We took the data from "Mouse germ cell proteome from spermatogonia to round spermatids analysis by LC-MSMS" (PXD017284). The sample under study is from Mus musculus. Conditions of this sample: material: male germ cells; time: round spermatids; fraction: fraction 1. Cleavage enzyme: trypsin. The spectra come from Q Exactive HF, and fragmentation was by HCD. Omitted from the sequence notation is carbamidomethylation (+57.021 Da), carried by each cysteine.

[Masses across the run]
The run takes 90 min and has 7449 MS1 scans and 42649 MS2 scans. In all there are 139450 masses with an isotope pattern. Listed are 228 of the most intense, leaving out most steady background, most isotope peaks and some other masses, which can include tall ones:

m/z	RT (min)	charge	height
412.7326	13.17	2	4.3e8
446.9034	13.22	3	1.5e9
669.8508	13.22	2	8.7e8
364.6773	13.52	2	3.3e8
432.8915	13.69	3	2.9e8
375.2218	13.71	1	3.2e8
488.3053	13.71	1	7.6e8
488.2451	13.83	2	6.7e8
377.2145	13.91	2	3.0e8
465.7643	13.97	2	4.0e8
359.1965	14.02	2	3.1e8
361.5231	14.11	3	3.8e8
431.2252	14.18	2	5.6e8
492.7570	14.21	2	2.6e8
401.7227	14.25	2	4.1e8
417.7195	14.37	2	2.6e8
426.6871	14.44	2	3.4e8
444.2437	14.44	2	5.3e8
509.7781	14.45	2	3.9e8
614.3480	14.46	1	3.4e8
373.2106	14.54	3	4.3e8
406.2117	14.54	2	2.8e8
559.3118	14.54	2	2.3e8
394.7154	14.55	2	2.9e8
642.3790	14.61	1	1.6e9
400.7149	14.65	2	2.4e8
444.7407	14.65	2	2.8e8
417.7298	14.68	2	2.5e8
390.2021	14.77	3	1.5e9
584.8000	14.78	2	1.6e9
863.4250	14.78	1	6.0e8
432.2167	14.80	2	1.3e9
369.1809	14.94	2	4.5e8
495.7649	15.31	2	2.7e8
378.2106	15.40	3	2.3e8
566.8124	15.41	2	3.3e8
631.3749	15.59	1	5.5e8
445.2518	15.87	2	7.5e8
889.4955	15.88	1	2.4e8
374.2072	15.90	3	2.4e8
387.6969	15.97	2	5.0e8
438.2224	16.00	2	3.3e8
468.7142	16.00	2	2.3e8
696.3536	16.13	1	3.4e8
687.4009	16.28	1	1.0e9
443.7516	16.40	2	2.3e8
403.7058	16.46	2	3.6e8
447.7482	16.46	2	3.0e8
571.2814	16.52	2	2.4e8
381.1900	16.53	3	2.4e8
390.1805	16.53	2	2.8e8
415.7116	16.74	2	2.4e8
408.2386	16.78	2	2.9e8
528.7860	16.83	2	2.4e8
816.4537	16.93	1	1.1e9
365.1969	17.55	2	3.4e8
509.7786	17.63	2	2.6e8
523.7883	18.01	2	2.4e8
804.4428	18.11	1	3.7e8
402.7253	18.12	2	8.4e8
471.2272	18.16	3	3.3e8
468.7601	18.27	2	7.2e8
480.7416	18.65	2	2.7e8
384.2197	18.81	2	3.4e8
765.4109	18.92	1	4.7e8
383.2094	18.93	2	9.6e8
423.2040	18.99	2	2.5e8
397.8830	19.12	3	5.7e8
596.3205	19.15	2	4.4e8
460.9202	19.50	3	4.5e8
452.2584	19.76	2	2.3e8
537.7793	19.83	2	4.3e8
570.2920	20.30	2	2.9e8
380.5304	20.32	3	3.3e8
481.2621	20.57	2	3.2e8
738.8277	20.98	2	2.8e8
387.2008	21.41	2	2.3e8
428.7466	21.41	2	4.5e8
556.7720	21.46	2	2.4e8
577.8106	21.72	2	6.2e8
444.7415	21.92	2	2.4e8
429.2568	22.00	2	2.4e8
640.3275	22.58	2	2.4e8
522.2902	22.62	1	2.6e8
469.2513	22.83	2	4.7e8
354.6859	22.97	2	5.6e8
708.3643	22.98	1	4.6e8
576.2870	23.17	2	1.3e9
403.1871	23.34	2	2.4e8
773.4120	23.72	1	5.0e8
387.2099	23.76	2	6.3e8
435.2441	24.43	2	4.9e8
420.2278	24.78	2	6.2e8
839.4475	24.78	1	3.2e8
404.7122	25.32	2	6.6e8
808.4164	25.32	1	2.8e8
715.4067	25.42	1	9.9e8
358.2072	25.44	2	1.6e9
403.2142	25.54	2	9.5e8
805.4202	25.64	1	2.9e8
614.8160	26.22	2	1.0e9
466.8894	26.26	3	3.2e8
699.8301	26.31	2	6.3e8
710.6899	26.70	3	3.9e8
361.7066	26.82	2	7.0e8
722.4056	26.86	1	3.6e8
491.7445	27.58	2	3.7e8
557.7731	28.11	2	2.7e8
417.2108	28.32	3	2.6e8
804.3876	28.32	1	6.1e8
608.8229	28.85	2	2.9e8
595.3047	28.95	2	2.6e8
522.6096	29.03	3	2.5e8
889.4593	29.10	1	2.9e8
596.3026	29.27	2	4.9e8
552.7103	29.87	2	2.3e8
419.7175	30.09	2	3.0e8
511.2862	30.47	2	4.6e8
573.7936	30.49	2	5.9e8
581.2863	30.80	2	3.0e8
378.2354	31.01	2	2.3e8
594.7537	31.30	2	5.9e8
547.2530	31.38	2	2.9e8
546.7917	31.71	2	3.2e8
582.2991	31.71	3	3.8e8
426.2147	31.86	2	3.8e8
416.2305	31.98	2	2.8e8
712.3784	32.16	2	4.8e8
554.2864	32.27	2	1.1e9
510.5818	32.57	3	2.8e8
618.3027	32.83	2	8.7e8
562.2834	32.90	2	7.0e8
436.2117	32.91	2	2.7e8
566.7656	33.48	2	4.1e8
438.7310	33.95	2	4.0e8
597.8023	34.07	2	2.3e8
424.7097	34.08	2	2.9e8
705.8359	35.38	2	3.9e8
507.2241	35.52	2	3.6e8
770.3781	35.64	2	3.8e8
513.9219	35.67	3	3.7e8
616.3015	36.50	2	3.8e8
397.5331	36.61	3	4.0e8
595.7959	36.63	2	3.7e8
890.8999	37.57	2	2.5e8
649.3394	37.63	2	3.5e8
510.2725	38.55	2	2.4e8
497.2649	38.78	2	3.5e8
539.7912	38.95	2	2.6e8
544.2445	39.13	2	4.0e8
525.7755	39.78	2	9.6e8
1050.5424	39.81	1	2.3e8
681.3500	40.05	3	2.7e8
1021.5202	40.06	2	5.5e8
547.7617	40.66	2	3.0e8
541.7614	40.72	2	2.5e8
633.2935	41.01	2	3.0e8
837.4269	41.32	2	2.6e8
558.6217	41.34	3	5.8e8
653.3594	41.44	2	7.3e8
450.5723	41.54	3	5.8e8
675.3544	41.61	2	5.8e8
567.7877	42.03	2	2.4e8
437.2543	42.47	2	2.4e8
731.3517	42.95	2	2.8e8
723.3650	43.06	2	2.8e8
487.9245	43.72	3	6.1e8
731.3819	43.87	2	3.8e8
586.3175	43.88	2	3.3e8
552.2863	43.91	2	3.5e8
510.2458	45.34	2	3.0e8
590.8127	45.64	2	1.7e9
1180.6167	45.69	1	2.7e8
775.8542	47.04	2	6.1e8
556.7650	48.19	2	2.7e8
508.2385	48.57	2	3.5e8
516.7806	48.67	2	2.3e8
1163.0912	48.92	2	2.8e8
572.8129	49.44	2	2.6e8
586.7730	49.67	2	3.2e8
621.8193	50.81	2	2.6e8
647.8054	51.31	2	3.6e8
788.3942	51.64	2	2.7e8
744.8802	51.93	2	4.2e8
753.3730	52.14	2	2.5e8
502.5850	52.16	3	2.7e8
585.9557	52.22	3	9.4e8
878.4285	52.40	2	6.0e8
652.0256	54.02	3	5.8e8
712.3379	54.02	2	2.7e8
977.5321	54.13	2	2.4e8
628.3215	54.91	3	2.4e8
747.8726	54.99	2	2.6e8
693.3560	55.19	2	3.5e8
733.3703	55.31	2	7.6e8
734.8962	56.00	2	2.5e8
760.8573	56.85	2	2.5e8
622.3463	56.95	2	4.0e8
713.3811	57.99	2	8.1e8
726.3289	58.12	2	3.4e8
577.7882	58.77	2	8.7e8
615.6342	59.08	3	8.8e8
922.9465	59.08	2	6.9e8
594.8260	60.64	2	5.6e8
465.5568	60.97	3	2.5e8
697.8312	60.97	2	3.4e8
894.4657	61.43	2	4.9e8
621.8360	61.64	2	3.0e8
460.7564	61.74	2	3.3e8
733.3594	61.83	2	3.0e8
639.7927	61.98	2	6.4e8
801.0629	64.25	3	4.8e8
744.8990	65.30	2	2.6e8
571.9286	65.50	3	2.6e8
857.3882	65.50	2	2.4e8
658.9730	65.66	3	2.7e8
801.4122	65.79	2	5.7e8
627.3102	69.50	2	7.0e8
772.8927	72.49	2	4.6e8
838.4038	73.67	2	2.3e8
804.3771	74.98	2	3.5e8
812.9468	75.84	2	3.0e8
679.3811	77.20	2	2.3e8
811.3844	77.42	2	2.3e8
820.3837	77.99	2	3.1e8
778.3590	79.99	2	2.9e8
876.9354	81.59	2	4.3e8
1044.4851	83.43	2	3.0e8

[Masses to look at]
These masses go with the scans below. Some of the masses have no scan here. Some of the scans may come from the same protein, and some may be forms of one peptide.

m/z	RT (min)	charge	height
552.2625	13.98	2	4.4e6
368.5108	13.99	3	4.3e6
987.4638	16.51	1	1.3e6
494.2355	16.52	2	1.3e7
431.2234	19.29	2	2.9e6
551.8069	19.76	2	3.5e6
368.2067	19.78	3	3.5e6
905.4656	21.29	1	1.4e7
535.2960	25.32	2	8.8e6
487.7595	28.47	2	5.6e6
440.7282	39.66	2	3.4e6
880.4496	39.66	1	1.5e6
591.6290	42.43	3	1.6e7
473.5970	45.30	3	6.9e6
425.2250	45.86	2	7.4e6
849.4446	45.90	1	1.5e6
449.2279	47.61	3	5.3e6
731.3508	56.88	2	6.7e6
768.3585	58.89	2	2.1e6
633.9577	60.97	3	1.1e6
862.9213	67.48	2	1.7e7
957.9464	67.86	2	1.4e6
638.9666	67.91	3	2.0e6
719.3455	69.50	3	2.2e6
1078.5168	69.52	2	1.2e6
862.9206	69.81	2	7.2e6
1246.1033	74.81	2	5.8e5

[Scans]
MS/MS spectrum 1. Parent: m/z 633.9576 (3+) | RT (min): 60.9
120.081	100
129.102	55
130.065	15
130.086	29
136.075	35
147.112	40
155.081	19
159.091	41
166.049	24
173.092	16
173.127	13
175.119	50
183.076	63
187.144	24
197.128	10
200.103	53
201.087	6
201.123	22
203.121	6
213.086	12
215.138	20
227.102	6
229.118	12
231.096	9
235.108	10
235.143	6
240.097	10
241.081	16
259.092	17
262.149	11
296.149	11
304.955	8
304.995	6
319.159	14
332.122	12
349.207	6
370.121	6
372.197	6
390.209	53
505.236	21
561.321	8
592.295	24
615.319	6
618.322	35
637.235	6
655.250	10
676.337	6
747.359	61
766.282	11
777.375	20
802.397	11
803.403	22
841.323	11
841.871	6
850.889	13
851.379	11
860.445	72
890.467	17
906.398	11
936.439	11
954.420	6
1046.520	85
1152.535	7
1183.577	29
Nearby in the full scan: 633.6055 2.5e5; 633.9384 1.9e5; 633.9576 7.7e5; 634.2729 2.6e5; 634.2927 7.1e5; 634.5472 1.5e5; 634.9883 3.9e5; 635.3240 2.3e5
Interpreted peaks: y1 175.12, y2 262.15, y3 390.21, y4 505.24, y5 618.32, y6 747.36, y7 860.45, y8 1046.52, y9 1183.58, y9++ 592.30, y13++ 850.89, b2 200.10, y3-H2O 372.20, y13-H2O++ 841.87, y14-NH3++ 906.40, b2-NH3 183.08, internal-LD-CO 201.12, internal-LD 229.12, internal-EE-CO 231.10, internal-EE-H2O 241.08, internal-EE 259.09, immonium W 159.09
Plausible peptides:
  AQEEMQHWLELDQSR [99%]

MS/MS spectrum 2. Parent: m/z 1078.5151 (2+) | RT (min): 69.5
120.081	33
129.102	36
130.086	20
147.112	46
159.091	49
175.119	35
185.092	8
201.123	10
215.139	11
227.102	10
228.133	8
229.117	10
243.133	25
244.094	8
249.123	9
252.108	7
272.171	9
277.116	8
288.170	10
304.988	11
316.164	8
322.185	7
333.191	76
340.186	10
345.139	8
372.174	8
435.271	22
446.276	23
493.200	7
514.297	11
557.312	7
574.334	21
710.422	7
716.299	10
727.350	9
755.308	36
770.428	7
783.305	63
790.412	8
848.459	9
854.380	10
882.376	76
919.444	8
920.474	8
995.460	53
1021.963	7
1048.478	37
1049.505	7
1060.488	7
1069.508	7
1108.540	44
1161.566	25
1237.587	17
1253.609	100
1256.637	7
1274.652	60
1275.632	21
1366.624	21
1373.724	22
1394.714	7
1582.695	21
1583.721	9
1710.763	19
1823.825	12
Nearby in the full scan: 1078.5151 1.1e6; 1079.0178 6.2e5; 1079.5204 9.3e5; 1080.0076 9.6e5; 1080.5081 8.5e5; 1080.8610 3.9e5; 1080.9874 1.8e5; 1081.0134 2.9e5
Interpreted peaks: y1 147.11, y2 333.19, y3 446.28, y4 574.33, y6 790.41, y7 919.44, y8 1048.48, y9 1161.57, y10 1274.65, y11 1373.72, y16++ 1021.96, b2 243.13, b3 372.17, b6 783.31, b7 882.38, b8 995.46, b9 1108.54, b10 1237.59, b11 1366.62, b13 1582.70, b14 1710.76, b15 1823.83, y1-H2O 129.10, y1-NH3 130.09, y2-NH3 316.16, y4-NH3 557.31, y10-H2O 1256.64, a2 215.14, a6 755.31, a7 854.38, precursor-H2O++ 1069.51, internal-NH 252.11, internal-TDQ 345.14, immonium W 159.09
Plausible peptides:
  IEECNHVLIEETDQLWK [99%]

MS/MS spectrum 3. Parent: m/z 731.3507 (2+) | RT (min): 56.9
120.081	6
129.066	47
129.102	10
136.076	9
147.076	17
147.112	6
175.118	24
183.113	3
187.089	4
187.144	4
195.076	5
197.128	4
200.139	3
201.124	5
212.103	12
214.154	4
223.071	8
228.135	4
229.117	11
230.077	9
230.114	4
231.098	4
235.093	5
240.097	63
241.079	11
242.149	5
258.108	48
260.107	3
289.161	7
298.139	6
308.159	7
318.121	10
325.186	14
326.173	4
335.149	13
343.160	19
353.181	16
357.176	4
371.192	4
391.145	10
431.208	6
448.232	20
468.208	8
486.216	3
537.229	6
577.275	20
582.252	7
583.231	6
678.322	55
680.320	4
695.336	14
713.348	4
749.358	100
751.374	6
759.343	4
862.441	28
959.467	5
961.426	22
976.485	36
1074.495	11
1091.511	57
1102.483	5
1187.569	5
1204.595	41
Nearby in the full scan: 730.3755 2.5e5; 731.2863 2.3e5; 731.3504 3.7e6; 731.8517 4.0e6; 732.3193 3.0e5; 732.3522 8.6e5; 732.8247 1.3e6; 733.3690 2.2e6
Interpreted peaks: y1 175.12, y2 335.15, y3 448.23, y4 577.28, y5 678.32, y6 749.36, y7 862.44, y8 976.49, y9 1091.51, y10 1204.60, b2 258.11, b3 371.19, b4 486.22, b6 713.35, y2-NH3 318.12, y3-NH3 431.21, y8-NH3 959.47, y9-NH3 1074.50, y10-NH3 1187.57, b2-H2O 240.10, b2-NH3 241.08, b3-H2O 353.18, b4-H2O 468.21, b5-H2O 582.25, b5-NH3 583.23, b6-H2O 695.34, a2 230.11, internal-NL-CO 200.14, internal-ID-CO 201.12, internal-QI-CO 214.15, internal-NL 228.14, internal-ID 229.12, internal-DN 230.08, internal-TE 231.10, internal-QI 242.15, internal-IDN 343.16, internal-QID 357.18
Plausible peptides:
  EQIDNLATELCR [99%]

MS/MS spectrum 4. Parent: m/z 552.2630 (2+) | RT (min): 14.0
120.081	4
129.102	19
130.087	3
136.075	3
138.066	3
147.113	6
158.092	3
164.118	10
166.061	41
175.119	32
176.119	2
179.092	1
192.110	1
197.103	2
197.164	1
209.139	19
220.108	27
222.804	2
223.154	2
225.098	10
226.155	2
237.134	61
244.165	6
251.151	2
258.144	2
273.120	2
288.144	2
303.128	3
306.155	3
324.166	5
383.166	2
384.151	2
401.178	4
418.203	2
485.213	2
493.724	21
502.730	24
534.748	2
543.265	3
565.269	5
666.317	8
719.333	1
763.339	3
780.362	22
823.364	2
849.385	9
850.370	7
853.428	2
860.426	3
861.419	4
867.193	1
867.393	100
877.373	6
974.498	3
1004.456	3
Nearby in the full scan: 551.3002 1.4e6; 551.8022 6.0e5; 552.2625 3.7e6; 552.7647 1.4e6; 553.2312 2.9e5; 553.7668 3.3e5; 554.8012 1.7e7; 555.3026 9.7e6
Interpreted peaks: y1 175.12, y3 418.20, y4 565.27, y5 666.32, y6 780.36, y7 867.39, y8 1004.46, y8++ 502.73, b2 237.13, b3 324.17, y1-NH3 158.09, y2-NH3 273.12, y3-NH3 401.18, y6-NH3 763.34, y7-H2O 849.39, y7-NH3 850.37, y8-H2O++ 493.72, b3-H2O 306.16, a2 209.14, internal-HS-CO 197.10, internal-HS 225.10, internal-SNT 303.13, immonium F 120.08
Plausible peptides:
  VHSNTFQDR [99%]

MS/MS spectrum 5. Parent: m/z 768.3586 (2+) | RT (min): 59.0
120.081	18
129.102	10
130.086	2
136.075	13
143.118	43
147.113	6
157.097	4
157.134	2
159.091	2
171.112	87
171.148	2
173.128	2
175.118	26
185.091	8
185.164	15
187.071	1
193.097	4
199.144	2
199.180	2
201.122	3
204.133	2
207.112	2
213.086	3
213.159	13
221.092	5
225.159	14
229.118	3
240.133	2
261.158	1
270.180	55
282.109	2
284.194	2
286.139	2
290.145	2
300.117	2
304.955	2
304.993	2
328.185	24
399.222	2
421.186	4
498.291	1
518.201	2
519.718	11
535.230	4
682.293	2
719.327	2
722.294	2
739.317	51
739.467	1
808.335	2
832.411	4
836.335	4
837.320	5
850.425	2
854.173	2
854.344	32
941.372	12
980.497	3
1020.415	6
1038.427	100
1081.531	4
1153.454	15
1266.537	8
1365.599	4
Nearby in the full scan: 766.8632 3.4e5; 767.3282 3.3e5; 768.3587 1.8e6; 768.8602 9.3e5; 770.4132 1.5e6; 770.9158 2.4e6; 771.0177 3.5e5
Interpreted peaks: y1 175.12, y2 290.15, y3 421.19, y4 535.23, y5 682.29, y6 739.32, y7 854.34, y8 941.37, y9 1038.43, y9++ 519.72, y10 1153.45, y11 1266.54, y12 1365.60, b2 171.11, b3 270.18, b5 498.29, y4-NH3 518.20, y6-NH3 722.29, y7-H2O 836.34, y7-NH3 837.32, y9-H2O 1020.42, a2 143.12, internal-PS-CO 157.10, internal-VV-CO 171.15, internal-PS 185.09, internal-VL-CO 185.16, internal-VV 199.14, internal-LD-CO 201.12, internal-DP 213.09, internal-VL 213.16, internal-LD 229.12, internal-DPS-H2O 282.11, internal-DPS 300.12, internal-VLD 328.19, immonium F 120.08
Plausible peptides:
  AVVLDPSN[+0.9840]GFNMDR [99%]

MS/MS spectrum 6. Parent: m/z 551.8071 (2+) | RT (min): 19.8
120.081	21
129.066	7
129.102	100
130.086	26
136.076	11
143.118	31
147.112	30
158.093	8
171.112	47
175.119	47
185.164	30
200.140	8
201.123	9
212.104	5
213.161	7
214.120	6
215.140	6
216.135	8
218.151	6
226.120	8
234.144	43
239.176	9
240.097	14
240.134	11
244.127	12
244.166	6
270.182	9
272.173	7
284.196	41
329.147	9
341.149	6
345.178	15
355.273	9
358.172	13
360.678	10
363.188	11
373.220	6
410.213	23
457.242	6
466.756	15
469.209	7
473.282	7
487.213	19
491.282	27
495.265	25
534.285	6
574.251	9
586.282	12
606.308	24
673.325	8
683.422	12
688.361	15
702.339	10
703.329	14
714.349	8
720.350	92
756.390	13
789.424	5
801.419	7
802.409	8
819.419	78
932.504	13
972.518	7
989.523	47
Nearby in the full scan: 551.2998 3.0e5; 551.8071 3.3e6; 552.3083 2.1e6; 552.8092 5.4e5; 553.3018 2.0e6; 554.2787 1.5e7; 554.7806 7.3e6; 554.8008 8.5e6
Interpreted peaks: y1 147.11, y2 234.14, y3 363.19, y4 491.28, y5 606.31, y6 720.35, y6++ 360.68, y7 819.42, y7++ 410.21, y8 932.50, y8++ 466.76, y9 989.52, y9++ 495.27, b2 171.11, b3 284.20, y1-H2O 129.10, y1-NH3 130.09, y2-H2O 216.14, y3-H2O 345.18, y6-H2O 702.34, y6-NH3 703.33, a2 143.12, internal-LV-CO 185.16, internal-LV 213.16, internal-VN 214.12, internal-DK 244.13, internal-GLV 270.18, internal-VND 329.15, internal-NDK 358.17, internal-VNDK 457.24, internal-NDKE 487.21
Plausible peptides:
  LGLVNDKESK [99%]

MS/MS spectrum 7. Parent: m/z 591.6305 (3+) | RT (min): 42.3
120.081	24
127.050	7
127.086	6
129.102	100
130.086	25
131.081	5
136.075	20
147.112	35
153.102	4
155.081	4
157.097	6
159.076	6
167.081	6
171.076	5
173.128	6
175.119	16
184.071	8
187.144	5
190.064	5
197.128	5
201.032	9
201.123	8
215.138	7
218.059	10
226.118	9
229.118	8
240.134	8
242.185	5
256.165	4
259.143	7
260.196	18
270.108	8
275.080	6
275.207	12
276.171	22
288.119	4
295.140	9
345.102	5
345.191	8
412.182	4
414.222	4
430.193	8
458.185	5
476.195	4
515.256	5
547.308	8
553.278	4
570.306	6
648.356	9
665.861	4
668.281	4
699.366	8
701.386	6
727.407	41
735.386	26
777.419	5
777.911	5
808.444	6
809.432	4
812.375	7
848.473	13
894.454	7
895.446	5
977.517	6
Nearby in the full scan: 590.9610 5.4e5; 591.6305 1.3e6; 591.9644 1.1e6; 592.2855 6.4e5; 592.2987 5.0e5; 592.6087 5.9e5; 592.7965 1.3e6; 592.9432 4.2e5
Interpreted peaks: y1 147.11, y2 260.20, y5 547.31, y6 648.36, y7 735.39, y8 848.47, y9 977.52, y12++ 665.86, b2 276.17, b5 668.28, y1-H2O 129.10, y1-NH3 130.09, y2-H2O 242.19, b2-NH3 259.14, b3-H3PO4 345.19, b5-H3PO4 570.31, b7-H3PO4++ 414.22, internal-SAE-H2O 270.11, internal-SAE 288.12, immonium F 120.08
Plausible peptides:
  KFS[+79.9663]PQKELSTSAEIK [99%]

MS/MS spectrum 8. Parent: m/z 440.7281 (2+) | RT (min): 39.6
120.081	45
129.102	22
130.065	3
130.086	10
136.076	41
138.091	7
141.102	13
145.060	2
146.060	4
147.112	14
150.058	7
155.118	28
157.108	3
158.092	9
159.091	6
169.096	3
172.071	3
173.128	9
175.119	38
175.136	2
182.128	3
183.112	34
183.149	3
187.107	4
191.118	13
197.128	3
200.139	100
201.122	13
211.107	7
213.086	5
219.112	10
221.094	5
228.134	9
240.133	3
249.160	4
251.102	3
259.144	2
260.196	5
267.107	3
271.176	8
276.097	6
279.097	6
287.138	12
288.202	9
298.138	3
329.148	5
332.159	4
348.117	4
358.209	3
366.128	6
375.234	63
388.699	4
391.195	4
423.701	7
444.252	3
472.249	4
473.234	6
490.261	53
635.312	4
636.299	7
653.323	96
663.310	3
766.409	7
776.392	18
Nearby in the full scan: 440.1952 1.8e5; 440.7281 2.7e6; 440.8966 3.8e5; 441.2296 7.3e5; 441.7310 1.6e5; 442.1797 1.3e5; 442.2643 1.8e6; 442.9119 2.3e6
Interpreted peaks: y1 175.12, y2 288.20, y3 375.23, y4 490.26, y5 653.32, y6 766.41, b2 228.13, b3 391.20, y1-H2O 157.11, y1-NH3 158.09, y2-NH3 271.18, y3-NH3 358.21, y4-H2O 472.25, y4-NH3 473.23, y5-H2O 635.31, y5-NH3 636.30, b2-NH3 211.11, a2 200.14, internal-SI-CO 173.13, internal-SI-H2O 183.11, internal-SI 201.12, internal-YD-CO 251.10, internal-YD 279.10, internal-YDS-H2O 348.12, internal-YDS 366.13, immonium Y 136.08
Plausible peptides:
  NLYDSIR [99%]

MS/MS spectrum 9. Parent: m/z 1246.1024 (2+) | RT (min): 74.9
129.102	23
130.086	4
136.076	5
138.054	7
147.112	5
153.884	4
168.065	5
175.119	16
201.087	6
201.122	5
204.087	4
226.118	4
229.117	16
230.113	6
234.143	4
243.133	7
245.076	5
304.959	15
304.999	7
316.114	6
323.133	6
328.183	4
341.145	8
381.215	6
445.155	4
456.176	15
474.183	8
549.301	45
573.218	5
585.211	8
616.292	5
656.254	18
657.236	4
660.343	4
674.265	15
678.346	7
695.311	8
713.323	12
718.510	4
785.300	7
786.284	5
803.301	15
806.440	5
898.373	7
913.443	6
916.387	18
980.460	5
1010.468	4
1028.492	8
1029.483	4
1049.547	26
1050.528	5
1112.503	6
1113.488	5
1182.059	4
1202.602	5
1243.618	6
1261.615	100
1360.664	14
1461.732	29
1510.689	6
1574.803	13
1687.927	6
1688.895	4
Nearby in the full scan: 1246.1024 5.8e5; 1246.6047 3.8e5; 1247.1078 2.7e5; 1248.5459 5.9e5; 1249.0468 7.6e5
Interpreted peaks: y1 147.11, y2 234.14, y3 381.22, y5 549.30, y6 678.35, y7 806.44, y9 1049.55, y11 1261.62, y12 1360.66, y13 1461.73, y14 1574.80, y15 1687.93, b4 474.18, b6 674.27, b7 803.30, b8 916.39, b9 1029.48, y1-H2O 129.10, y1-NH3 130.09, y6-H2O 660.34, y11-H2O 1243.62, b3-H2O 341.15, b4-H2O 456.18, b5-H2O 585.21, b6-H2O 656.25, b6-NH3 657.24, b7-H2O 785.30, b7-NH3 786.28, b8-H2O 898.37, b10-H2O 1112.50, b10-NH3 1113.49, internal-EA 201.09, internal-TV 201.12, internal-TQ 230.11, internal-EL 243.13, internal-DE 245.08, internal-DEA 316.11, internal-DEAE 445.16, internal-PDGWKE 713.32
Plausible peptides:
  ETQDEAELLTVPDGWKEPAFSK selected as M+1 [99%]

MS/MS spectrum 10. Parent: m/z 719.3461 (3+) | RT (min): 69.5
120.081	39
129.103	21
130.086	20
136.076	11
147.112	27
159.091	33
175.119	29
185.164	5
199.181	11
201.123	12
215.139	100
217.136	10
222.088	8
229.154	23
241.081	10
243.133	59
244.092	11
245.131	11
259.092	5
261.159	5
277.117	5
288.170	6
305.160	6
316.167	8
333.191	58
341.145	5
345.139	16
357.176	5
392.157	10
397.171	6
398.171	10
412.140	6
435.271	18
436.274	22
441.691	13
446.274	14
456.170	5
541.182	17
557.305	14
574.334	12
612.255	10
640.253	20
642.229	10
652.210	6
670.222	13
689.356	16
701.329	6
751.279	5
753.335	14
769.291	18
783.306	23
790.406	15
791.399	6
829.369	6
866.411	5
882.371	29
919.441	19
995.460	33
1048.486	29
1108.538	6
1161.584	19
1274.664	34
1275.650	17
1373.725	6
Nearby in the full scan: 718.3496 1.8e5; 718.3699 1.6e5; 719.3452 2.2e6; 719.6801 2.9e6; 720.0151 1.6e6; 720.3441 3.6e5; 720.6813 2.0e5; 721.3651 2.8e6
Same neutral mass as scan 2, in a different charge state and at about the same time. The peaks in common include that scan's y3, y4, y6, y7, y8, y9, y10 and y11.
Interpreted peaks: y1 147.11, y2 333.19, y3 446.27, y4 574.33, y5 689.36, y6 790.41, y7 919.44, y8 1048.49, y9 1161.58, y10 1274.66, y11 1373.73, b2 243.13, b6 783.31, b6++ 392.16, b7 882.37, b7++ 441.69, b8 995.46, b9 1108.54, y1-H2O 129.10, y1-NH3 130.09, y2-NH3 316.17, y4-NH3 557.31, a2 215.14, internal-EE-H2O 241.08, internal-DQ 244.09, internal-EE 259.09, internal-TDQ 345.14, internal-DQL 357.18, internal-CNH 412.14, internal-ECNH 541.18, immonium W 159.09
Plausible peptides:
  IEECNHVLIEETDQLWK [99%]

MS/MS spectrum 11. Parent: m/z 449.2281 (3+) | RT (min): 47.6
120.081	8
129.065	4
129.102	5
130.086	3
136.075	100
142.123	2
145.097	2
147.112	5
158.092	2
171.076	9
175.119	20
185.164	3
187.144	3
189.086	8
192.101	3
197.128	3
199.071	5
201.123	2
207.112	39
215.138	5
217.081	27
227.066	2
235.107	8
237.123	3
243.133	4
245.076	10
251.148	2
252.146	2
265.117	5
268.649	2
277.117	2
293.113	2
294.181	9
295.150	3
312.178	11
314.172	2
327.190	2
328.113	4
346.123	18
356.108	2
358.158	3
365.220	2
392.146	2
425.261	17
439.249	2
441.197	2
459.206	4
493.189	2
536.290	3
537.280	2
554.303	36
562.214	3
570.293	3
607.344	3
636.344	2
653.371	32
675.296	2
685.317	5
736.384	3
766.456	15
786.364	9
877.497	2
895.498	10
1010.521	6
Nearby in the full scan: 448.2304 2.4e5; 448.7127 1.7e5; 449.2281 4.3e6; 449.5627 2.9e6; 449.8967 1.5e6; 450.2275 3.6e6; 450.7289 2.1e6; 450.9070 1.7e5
Interpreted peaks: y1 175.12, y2 312.18, y3 425.26, y4 554.30, y5 653.37, y5++ 327.19, y6 766.46, y7 895.50, y8 1010.52, b2 235.11, y1-NH3 158.09, y2-NH3 295.15, y4-H2O 536.29, y4-NH3 537.28, y4-H2O++ 268.65, y5-NH3 636.34, y7-H2O++ 439.25, b5-H2O 562.21, b6-H2O 675.30, a2 207.11, internal-TD-CO 189.09, internal-TD-H2O 199.07, internal-EL-CO 215.14, internal-TD 217.08, internal-DE-H2O 227.07, internal-YT-CO 237.12, internal-EL 243.13, internal-DE 245.08, internal-LH 251.15, internal-YT 265.12, internal-TDE-H2O 328.11, internal-TDE 346.12, internal-DEL 358.16, internal-TDEL 459.21, immonium Y 136.08
Plausible peptides:
  AYTDELVELHR [99%]

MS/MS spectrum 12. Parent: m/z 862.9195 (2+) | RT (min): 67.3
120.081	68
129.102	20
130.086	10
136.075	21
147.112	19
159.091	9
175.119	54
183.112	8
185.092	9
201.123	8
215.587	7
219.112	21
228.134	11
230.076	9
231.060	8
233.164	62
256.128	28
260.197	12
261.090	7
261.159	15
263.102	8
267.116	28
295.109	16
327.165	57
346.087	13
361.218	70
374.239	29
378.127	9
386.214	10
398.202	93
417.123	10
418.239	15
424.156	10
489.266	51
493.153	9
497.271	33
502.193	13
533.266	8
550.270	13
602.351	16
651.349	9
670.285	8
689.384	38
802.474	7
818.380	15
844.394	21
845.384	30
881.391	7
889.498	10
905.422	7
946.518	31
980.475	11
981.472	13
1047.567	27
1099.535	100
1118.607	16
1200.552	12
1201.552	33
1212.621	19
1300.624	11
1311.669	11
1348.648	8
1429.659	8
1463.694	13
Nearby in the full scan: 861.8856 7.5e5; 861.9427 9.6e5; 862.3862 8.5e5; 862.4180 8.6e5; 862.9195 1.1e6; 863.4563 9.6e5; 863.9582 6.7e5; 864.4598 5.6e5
Interpreted peaks: y1 147.11, y4 489.27, y5 602.35, y6 689.38, y8 946.52, b13 1463.69, y1-H2O 129.10, y1-NH3 130.09
Plausible peptides:
  KSASM[+15.9949]EEKESLLNN[+0.9840]K [55%]
  KSASM[+15.9949]EEKESLLN[+0.9840]NK [10%]
Positional isomers that this scan does not fully resolve.

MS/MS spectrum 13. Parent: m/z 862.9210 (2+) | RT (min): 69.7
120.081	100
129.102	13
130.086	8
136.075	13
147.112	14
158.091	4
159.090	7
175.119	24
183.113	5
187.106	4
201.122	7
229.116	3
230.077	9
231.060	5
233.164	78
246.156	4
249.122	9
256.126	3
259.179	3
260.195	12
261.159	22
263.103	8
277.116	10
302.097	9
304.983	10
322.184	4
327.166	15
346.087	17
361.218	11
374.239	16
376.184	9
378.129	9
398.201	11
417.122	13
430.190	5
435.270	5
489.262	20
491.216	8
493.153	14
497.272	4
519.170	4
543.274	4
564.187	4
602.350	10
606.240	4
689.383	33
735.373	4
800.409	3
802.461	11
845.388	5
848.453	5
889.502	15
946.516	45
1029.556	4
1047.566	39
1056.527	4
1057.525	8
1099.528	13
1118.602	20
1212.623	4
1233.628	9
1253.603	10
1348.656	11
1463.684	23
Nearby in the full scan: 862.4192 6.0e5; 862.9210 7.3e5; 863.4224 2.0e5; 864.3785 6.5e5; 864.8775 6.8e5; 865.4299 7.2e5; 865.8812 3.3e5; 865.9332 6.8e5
Interpreted peaks: y1 147.11, y3 376.18, y4 489.26, y5 602.35, y6 689.38, y8 946.52, b13 1463.68, y1-H2O 129.10, y1-NH3 130.09, y7-H2O 800.41, a3 259.18
Plausible peptides:
  KSASM[+15.9949]EEKESLLNN[+0.9840]K [60%]
  KSASM[+15.9949]EEKESLLN[+0.9840]NK [40%]
Positional isomers that this scan does not fully resolve.

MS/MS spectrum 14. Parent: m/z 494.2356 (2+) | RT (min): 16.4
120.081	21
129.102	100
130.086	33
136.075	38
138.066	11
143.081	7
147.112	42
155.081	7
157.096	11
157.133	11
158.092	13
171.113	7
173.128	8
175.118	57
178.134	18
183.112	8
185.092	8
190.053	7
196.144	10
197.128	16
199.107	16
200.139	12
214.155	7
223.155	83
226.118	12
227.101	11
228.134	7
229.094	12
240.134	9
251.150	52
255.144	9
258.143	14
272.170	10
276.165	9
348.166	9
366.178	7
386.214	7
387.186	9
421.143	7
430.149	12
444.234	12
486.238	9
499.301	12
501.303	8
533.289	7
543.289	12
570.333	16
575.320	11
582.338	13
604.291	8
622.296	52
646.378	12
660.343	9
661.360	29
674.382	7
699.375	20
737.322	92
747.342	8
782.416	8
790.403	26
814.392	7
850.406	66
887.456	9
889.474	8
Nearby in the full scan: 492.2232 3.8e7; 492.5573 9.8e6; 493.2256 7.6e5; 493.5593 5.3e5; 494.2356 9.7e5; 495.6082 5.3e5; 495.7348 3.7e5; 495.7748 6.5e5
Interpreted peaks: y1 175.12, y5 622.30, y6 737.32, y7 850.41, b2 251.15, b3 366.18, y1-NH3 158.09, y5-H2O 604.29, b3-H2O 348.17, a2 223.16
Plausible peptides:
  HLDSCLSR [99%]

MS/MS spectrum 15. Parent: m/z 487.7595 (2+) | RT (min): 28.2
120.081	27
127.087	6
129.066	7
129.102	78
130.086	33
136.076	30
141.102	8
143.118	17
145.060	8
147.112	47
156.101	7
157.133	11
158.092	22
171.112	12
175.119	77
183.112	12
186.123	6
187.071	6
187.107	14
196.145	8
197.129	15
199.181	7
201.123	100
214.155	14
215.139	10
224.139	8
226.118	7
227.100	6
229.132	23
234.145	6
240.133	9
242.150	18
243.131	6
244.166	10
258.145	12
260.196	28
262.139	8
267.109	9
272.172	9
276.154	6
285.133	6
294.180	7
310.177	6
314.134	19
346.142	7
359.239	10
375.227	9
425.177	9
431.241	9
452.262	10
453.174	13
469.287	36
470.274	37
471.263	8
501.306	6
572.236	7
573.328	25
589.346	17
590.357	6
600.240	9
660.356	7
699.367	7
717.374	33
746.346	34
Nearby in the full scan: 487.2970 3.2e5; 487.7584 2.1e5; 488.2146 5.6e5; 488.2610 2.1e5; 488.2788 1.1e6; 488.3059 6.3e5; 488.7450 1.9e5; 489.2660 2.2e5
Interpreted peaks: y1 147.11, y2 260.20, y3 375.23, y5 573.33, y6 660.36, y7 717.37, b2 145.06, b3 258.15, y1-H2O 129.10, y1-NH3 130.09, y7-H2O 699.37, b3-H2O 240.13, internal-PTD 314.13
Plausible peptides:
  SGLGSPTDIK [99%]

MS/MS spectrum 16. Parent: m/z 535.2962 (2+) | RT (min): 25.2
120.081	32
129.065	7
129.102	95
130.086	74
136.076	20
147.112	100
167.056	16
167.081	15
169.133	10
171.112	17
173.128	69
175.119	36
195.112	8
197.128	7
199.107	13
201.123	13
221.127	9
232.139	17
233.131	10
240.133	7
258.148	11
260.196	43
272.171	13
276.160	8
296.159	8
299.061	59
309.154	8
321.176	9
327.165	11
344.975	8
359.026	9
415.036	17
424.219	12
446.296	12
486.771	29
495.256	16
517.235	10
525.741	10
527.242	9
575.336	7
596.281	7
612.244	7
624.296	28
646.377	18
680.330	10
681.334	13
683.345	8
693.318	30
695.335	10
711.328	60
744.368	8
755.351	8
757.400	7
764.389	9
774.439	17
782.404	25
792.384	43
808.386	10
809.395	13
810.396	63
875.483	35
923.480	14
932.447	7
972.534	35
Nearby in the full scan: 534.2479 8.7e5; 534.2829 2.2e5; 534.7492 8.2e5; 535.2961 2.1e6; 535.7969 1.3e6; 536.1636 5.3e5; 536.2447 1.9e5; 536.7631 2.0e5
Interpreted peaks: y1 147.11, y2 260.20, y4 446.30, y5 575.34, y6 646.38, y7 774.44, y8 875.48, y9 972.53, y9++ 486.77, b2 195.11, b3 296.16, b4 424.22, b5 495.26, b6 624.30, b7 711.33, b8 810.40, b9 923.48, y1-H2O 129.10, y1-NH3 130.09, y7-NH3 757.40, b7-H2O 693.32, b8-H2O 792.38, a8 782.40, internal-PT-CO 171.11, internal-PT 199.11, internal-PTQ-H2O 309.15, internal-PTQ 327.17, internal-PTQAE 527.24
Plausible peptides:
  PPTQAESVIK [99%]

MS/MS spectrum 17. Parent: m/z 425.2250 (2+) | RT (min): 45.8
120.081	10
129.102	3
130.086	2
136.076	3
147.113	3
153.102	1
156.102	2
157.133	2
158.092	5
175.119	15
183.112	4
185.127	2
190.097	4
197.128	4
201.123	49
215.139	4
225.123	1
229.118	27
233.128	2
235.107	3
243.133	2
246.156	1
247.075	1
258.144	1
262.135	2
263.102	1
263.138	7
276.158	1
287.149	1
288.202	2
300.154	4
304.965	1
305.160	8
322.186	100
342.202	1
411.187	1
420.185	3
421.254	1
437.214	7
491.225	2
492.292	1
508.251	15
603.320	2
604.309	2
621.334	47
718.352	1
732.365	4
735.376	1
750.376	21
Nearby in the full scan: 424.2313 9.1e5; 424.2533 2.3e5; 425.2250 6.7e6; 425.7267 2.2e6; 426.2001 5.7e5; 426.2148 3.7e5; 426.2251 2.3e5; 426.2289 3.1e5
Interpreted peaks: y1 175.12, y2 322.19, y3 437.21, y4 508.25, y5 621.33, y6 750.38, b2 229.12, b3 342.20, y1-NH3 158.09, y2-NH3 305.16, y3-NH3 420.19, y4-NH3 491.23, y5-H2O 603.32, y5-NH3 604.31, y6-H2O 732.37, a2 201.12, internal-LA-CO 157.13, internal-LA 185.13, internal-EL-CO 215.14, internal-EL-H2O 225.12, internal-DF-CO 235.11, internal-EL 243.13, internal-DF 263.10, internal-LAD 300.15, immonium F 120.08
Plausible peptides:
  VELADFR [99%]

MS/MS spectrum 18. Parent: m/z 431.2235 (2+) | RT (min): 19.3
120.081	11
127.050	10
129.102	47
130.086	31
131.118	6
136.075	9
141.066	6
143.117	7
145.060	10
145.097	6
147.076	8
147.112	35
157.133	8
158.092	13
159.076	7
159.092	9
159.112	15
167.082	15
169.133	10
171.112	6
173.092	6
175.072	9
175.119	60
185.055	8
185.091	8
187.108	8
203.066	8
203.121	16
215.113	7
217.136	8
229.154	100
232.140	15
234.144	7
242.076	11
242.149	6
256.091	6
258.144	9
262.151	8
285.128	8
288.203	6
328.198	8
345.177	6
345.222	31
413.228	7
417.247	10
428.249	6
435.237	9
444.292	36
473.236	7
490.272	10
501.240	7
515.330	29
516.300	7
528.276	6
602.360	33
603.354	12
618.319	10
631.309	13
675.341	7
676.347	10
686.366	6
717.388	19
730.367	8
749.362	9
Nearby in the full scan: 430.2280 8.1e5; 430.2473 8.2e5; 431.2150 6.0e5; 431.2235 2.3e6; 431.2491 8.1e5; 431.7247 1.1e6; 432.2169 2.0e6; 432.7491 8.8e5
Interpreted peaks: y1 175.12, y2 232.14, y3 345.22, y4 444.29, y5 515.33, y6 602.36, y7 717.39, b2 145.06, y1-NH3 158.09, y2-NH3 215.11, y3-NH3 328.20, b2-H2O 127.05, b3-H2O 242.08, internal-SAV 258.14
Plausible peptides:
  GSDSAVLGR [99%]

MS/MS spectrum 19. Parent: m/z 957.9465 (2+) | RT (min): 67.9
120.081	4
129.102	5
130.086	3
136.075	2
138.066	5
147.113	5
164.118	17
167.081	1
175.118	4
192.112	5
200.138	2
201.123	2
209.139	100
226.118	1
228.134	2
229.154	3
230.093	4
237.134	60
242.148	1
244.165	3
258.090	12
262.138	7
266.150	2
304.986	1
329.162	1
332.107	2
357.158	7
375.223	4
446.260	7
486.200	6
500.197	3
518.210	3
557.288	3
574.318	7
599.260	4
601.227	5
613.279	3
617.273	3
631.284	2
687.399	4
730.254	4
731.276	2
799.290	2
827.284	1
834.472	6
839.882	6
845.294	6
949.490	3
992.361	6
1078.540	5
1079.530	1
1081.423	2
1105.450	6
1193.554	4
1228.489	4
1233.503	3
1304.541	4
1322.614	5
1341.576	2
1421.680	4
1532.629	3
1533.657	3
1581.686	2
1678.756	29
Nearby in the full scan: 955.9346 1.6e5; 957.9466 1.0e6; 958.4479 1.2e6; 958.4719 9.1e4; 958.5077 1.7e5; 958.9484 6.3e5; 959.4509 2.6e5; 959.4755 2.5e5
Interpreted peaks: y1 147.11, y2 262.14, y3 375.22, y4 446.26, y5 574.32, y6 687.40, y7 834.47, y8 949.49, y9 1078.54, y11 1322.61, y12 1421.68, y14 1678.76, y14++ 839.88, b2 237.13, b9 1081.42, b10 1228.49, b11 1341.58, y1-H2O 129.10, y1-NH3 130.09, y5-NH3 557.29, a2 209.14, internal-IQ 242.15, internal-PC 258.09, internal-VPC 357.16, internal-PCVE 486.20, internal-PCVED 601.23, immonium F 120.08
Plausible peptides:
  HVPCVEDEDFIQALDK [99%]

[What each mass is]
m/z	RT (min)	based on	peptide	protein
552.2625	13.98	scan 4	VHSNTFQDR	Eloa
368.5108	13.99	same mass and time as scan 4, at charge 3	VHSNTFQDR	Eloa
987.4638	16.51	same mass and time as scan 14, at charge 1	HLDSCLSR	Rad18
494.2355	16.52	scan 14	HLDSCLSR	Rad18
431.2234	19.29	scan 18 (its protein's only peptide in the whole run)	GSDSAVLGR	Alkbh7 (rests on one peptide)
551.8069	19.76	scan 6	LGLVNDKESK	Upf2
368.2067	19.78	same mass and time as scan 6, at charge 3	LGLVNDKESK	Upf2
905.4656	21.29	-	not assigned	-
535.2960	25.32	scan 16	PPTQAESVIK	Cfap206
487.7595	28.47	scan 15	SGLGSPTDIK	Cfap206
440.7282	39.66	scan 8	NLYDSIR	Cyth2
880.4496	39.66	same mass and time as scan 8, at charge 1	NLYDSIR	Cyth2
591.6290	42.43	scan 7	KFS[+79.9663]PQKELSTSAEIK	Rad18
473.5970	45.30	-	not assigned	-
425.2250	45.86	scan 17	VELADFR	Cfap206
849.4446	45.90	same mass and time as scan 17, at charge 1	VELADFR	Cfap206
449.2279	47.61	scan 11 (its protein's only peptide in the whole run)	AYTDELVELHR	Mllt1 (rests on one peptide)
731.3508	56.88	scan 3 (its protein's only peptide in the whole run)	EQIDNLATELCR	Snapin (rests on one peptide)
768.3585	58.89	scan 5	AVVLDPSN[+0.9840]GFNMDR	Cfap206
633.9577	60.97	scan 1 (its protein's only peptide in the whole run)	AQEEMQHWLELDQSR	Cfap99 (rests on one peptide)
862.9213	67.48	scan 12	KSASM[+15.9949]EEKESLLNN[+0.9840]K (uncertain)	Upf2, if the peptide is right
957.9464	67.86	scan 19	HVPCVEDEDFIQALDK	Upf2
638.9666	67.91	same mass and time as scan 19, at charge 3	HVPCVEDEDFIQALDK	Upf2
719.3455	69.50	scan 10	IEECNHVLIEETDQLWK	Eloa
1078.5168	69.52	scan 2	IEECNHVLIEETDQLWK	Eloa
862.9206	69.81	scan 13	KSASM[+15.9949]EEKESLLNN[+0.9840]K (site uncertain)	Upf2
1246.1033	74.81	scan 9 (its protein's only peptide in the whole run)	ETQDEAELLTVPDGWKEPAFSK selected as M+1	Krr1 (rests on one peptide)

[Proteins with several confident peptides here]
- Scans 2, 4 and 10: 2 peptides of Elongin-A (Eloa, Q8CB77). These scans cover residues 212-220 and 591-607 of its 773 residues.
- Scans 5, 15, 16 and 17: 4 peptides of Cilia- and flagella-associated protein 206 (Cfap206, Q6PE87). These scans cover residues 2-11, 39-52, 142-151 and 390-396 of its 622 residues.
- Scans 6, 13 and 19: 3 peptides of Regulator of nonsense transcripts 2 (Upf2, A2AT37). These scans cover residues 7-21, 1009-1018 and 1101-1116 of its 1269 residues. Scan 12 may belong here too.
- Scans 7 and 14: 2 peptides of E3 ubiquitin-protein ligase RAD18 (Rad18, Q9QXK2). These scans cover residues 156-170 and 219-226 of its 509 residues.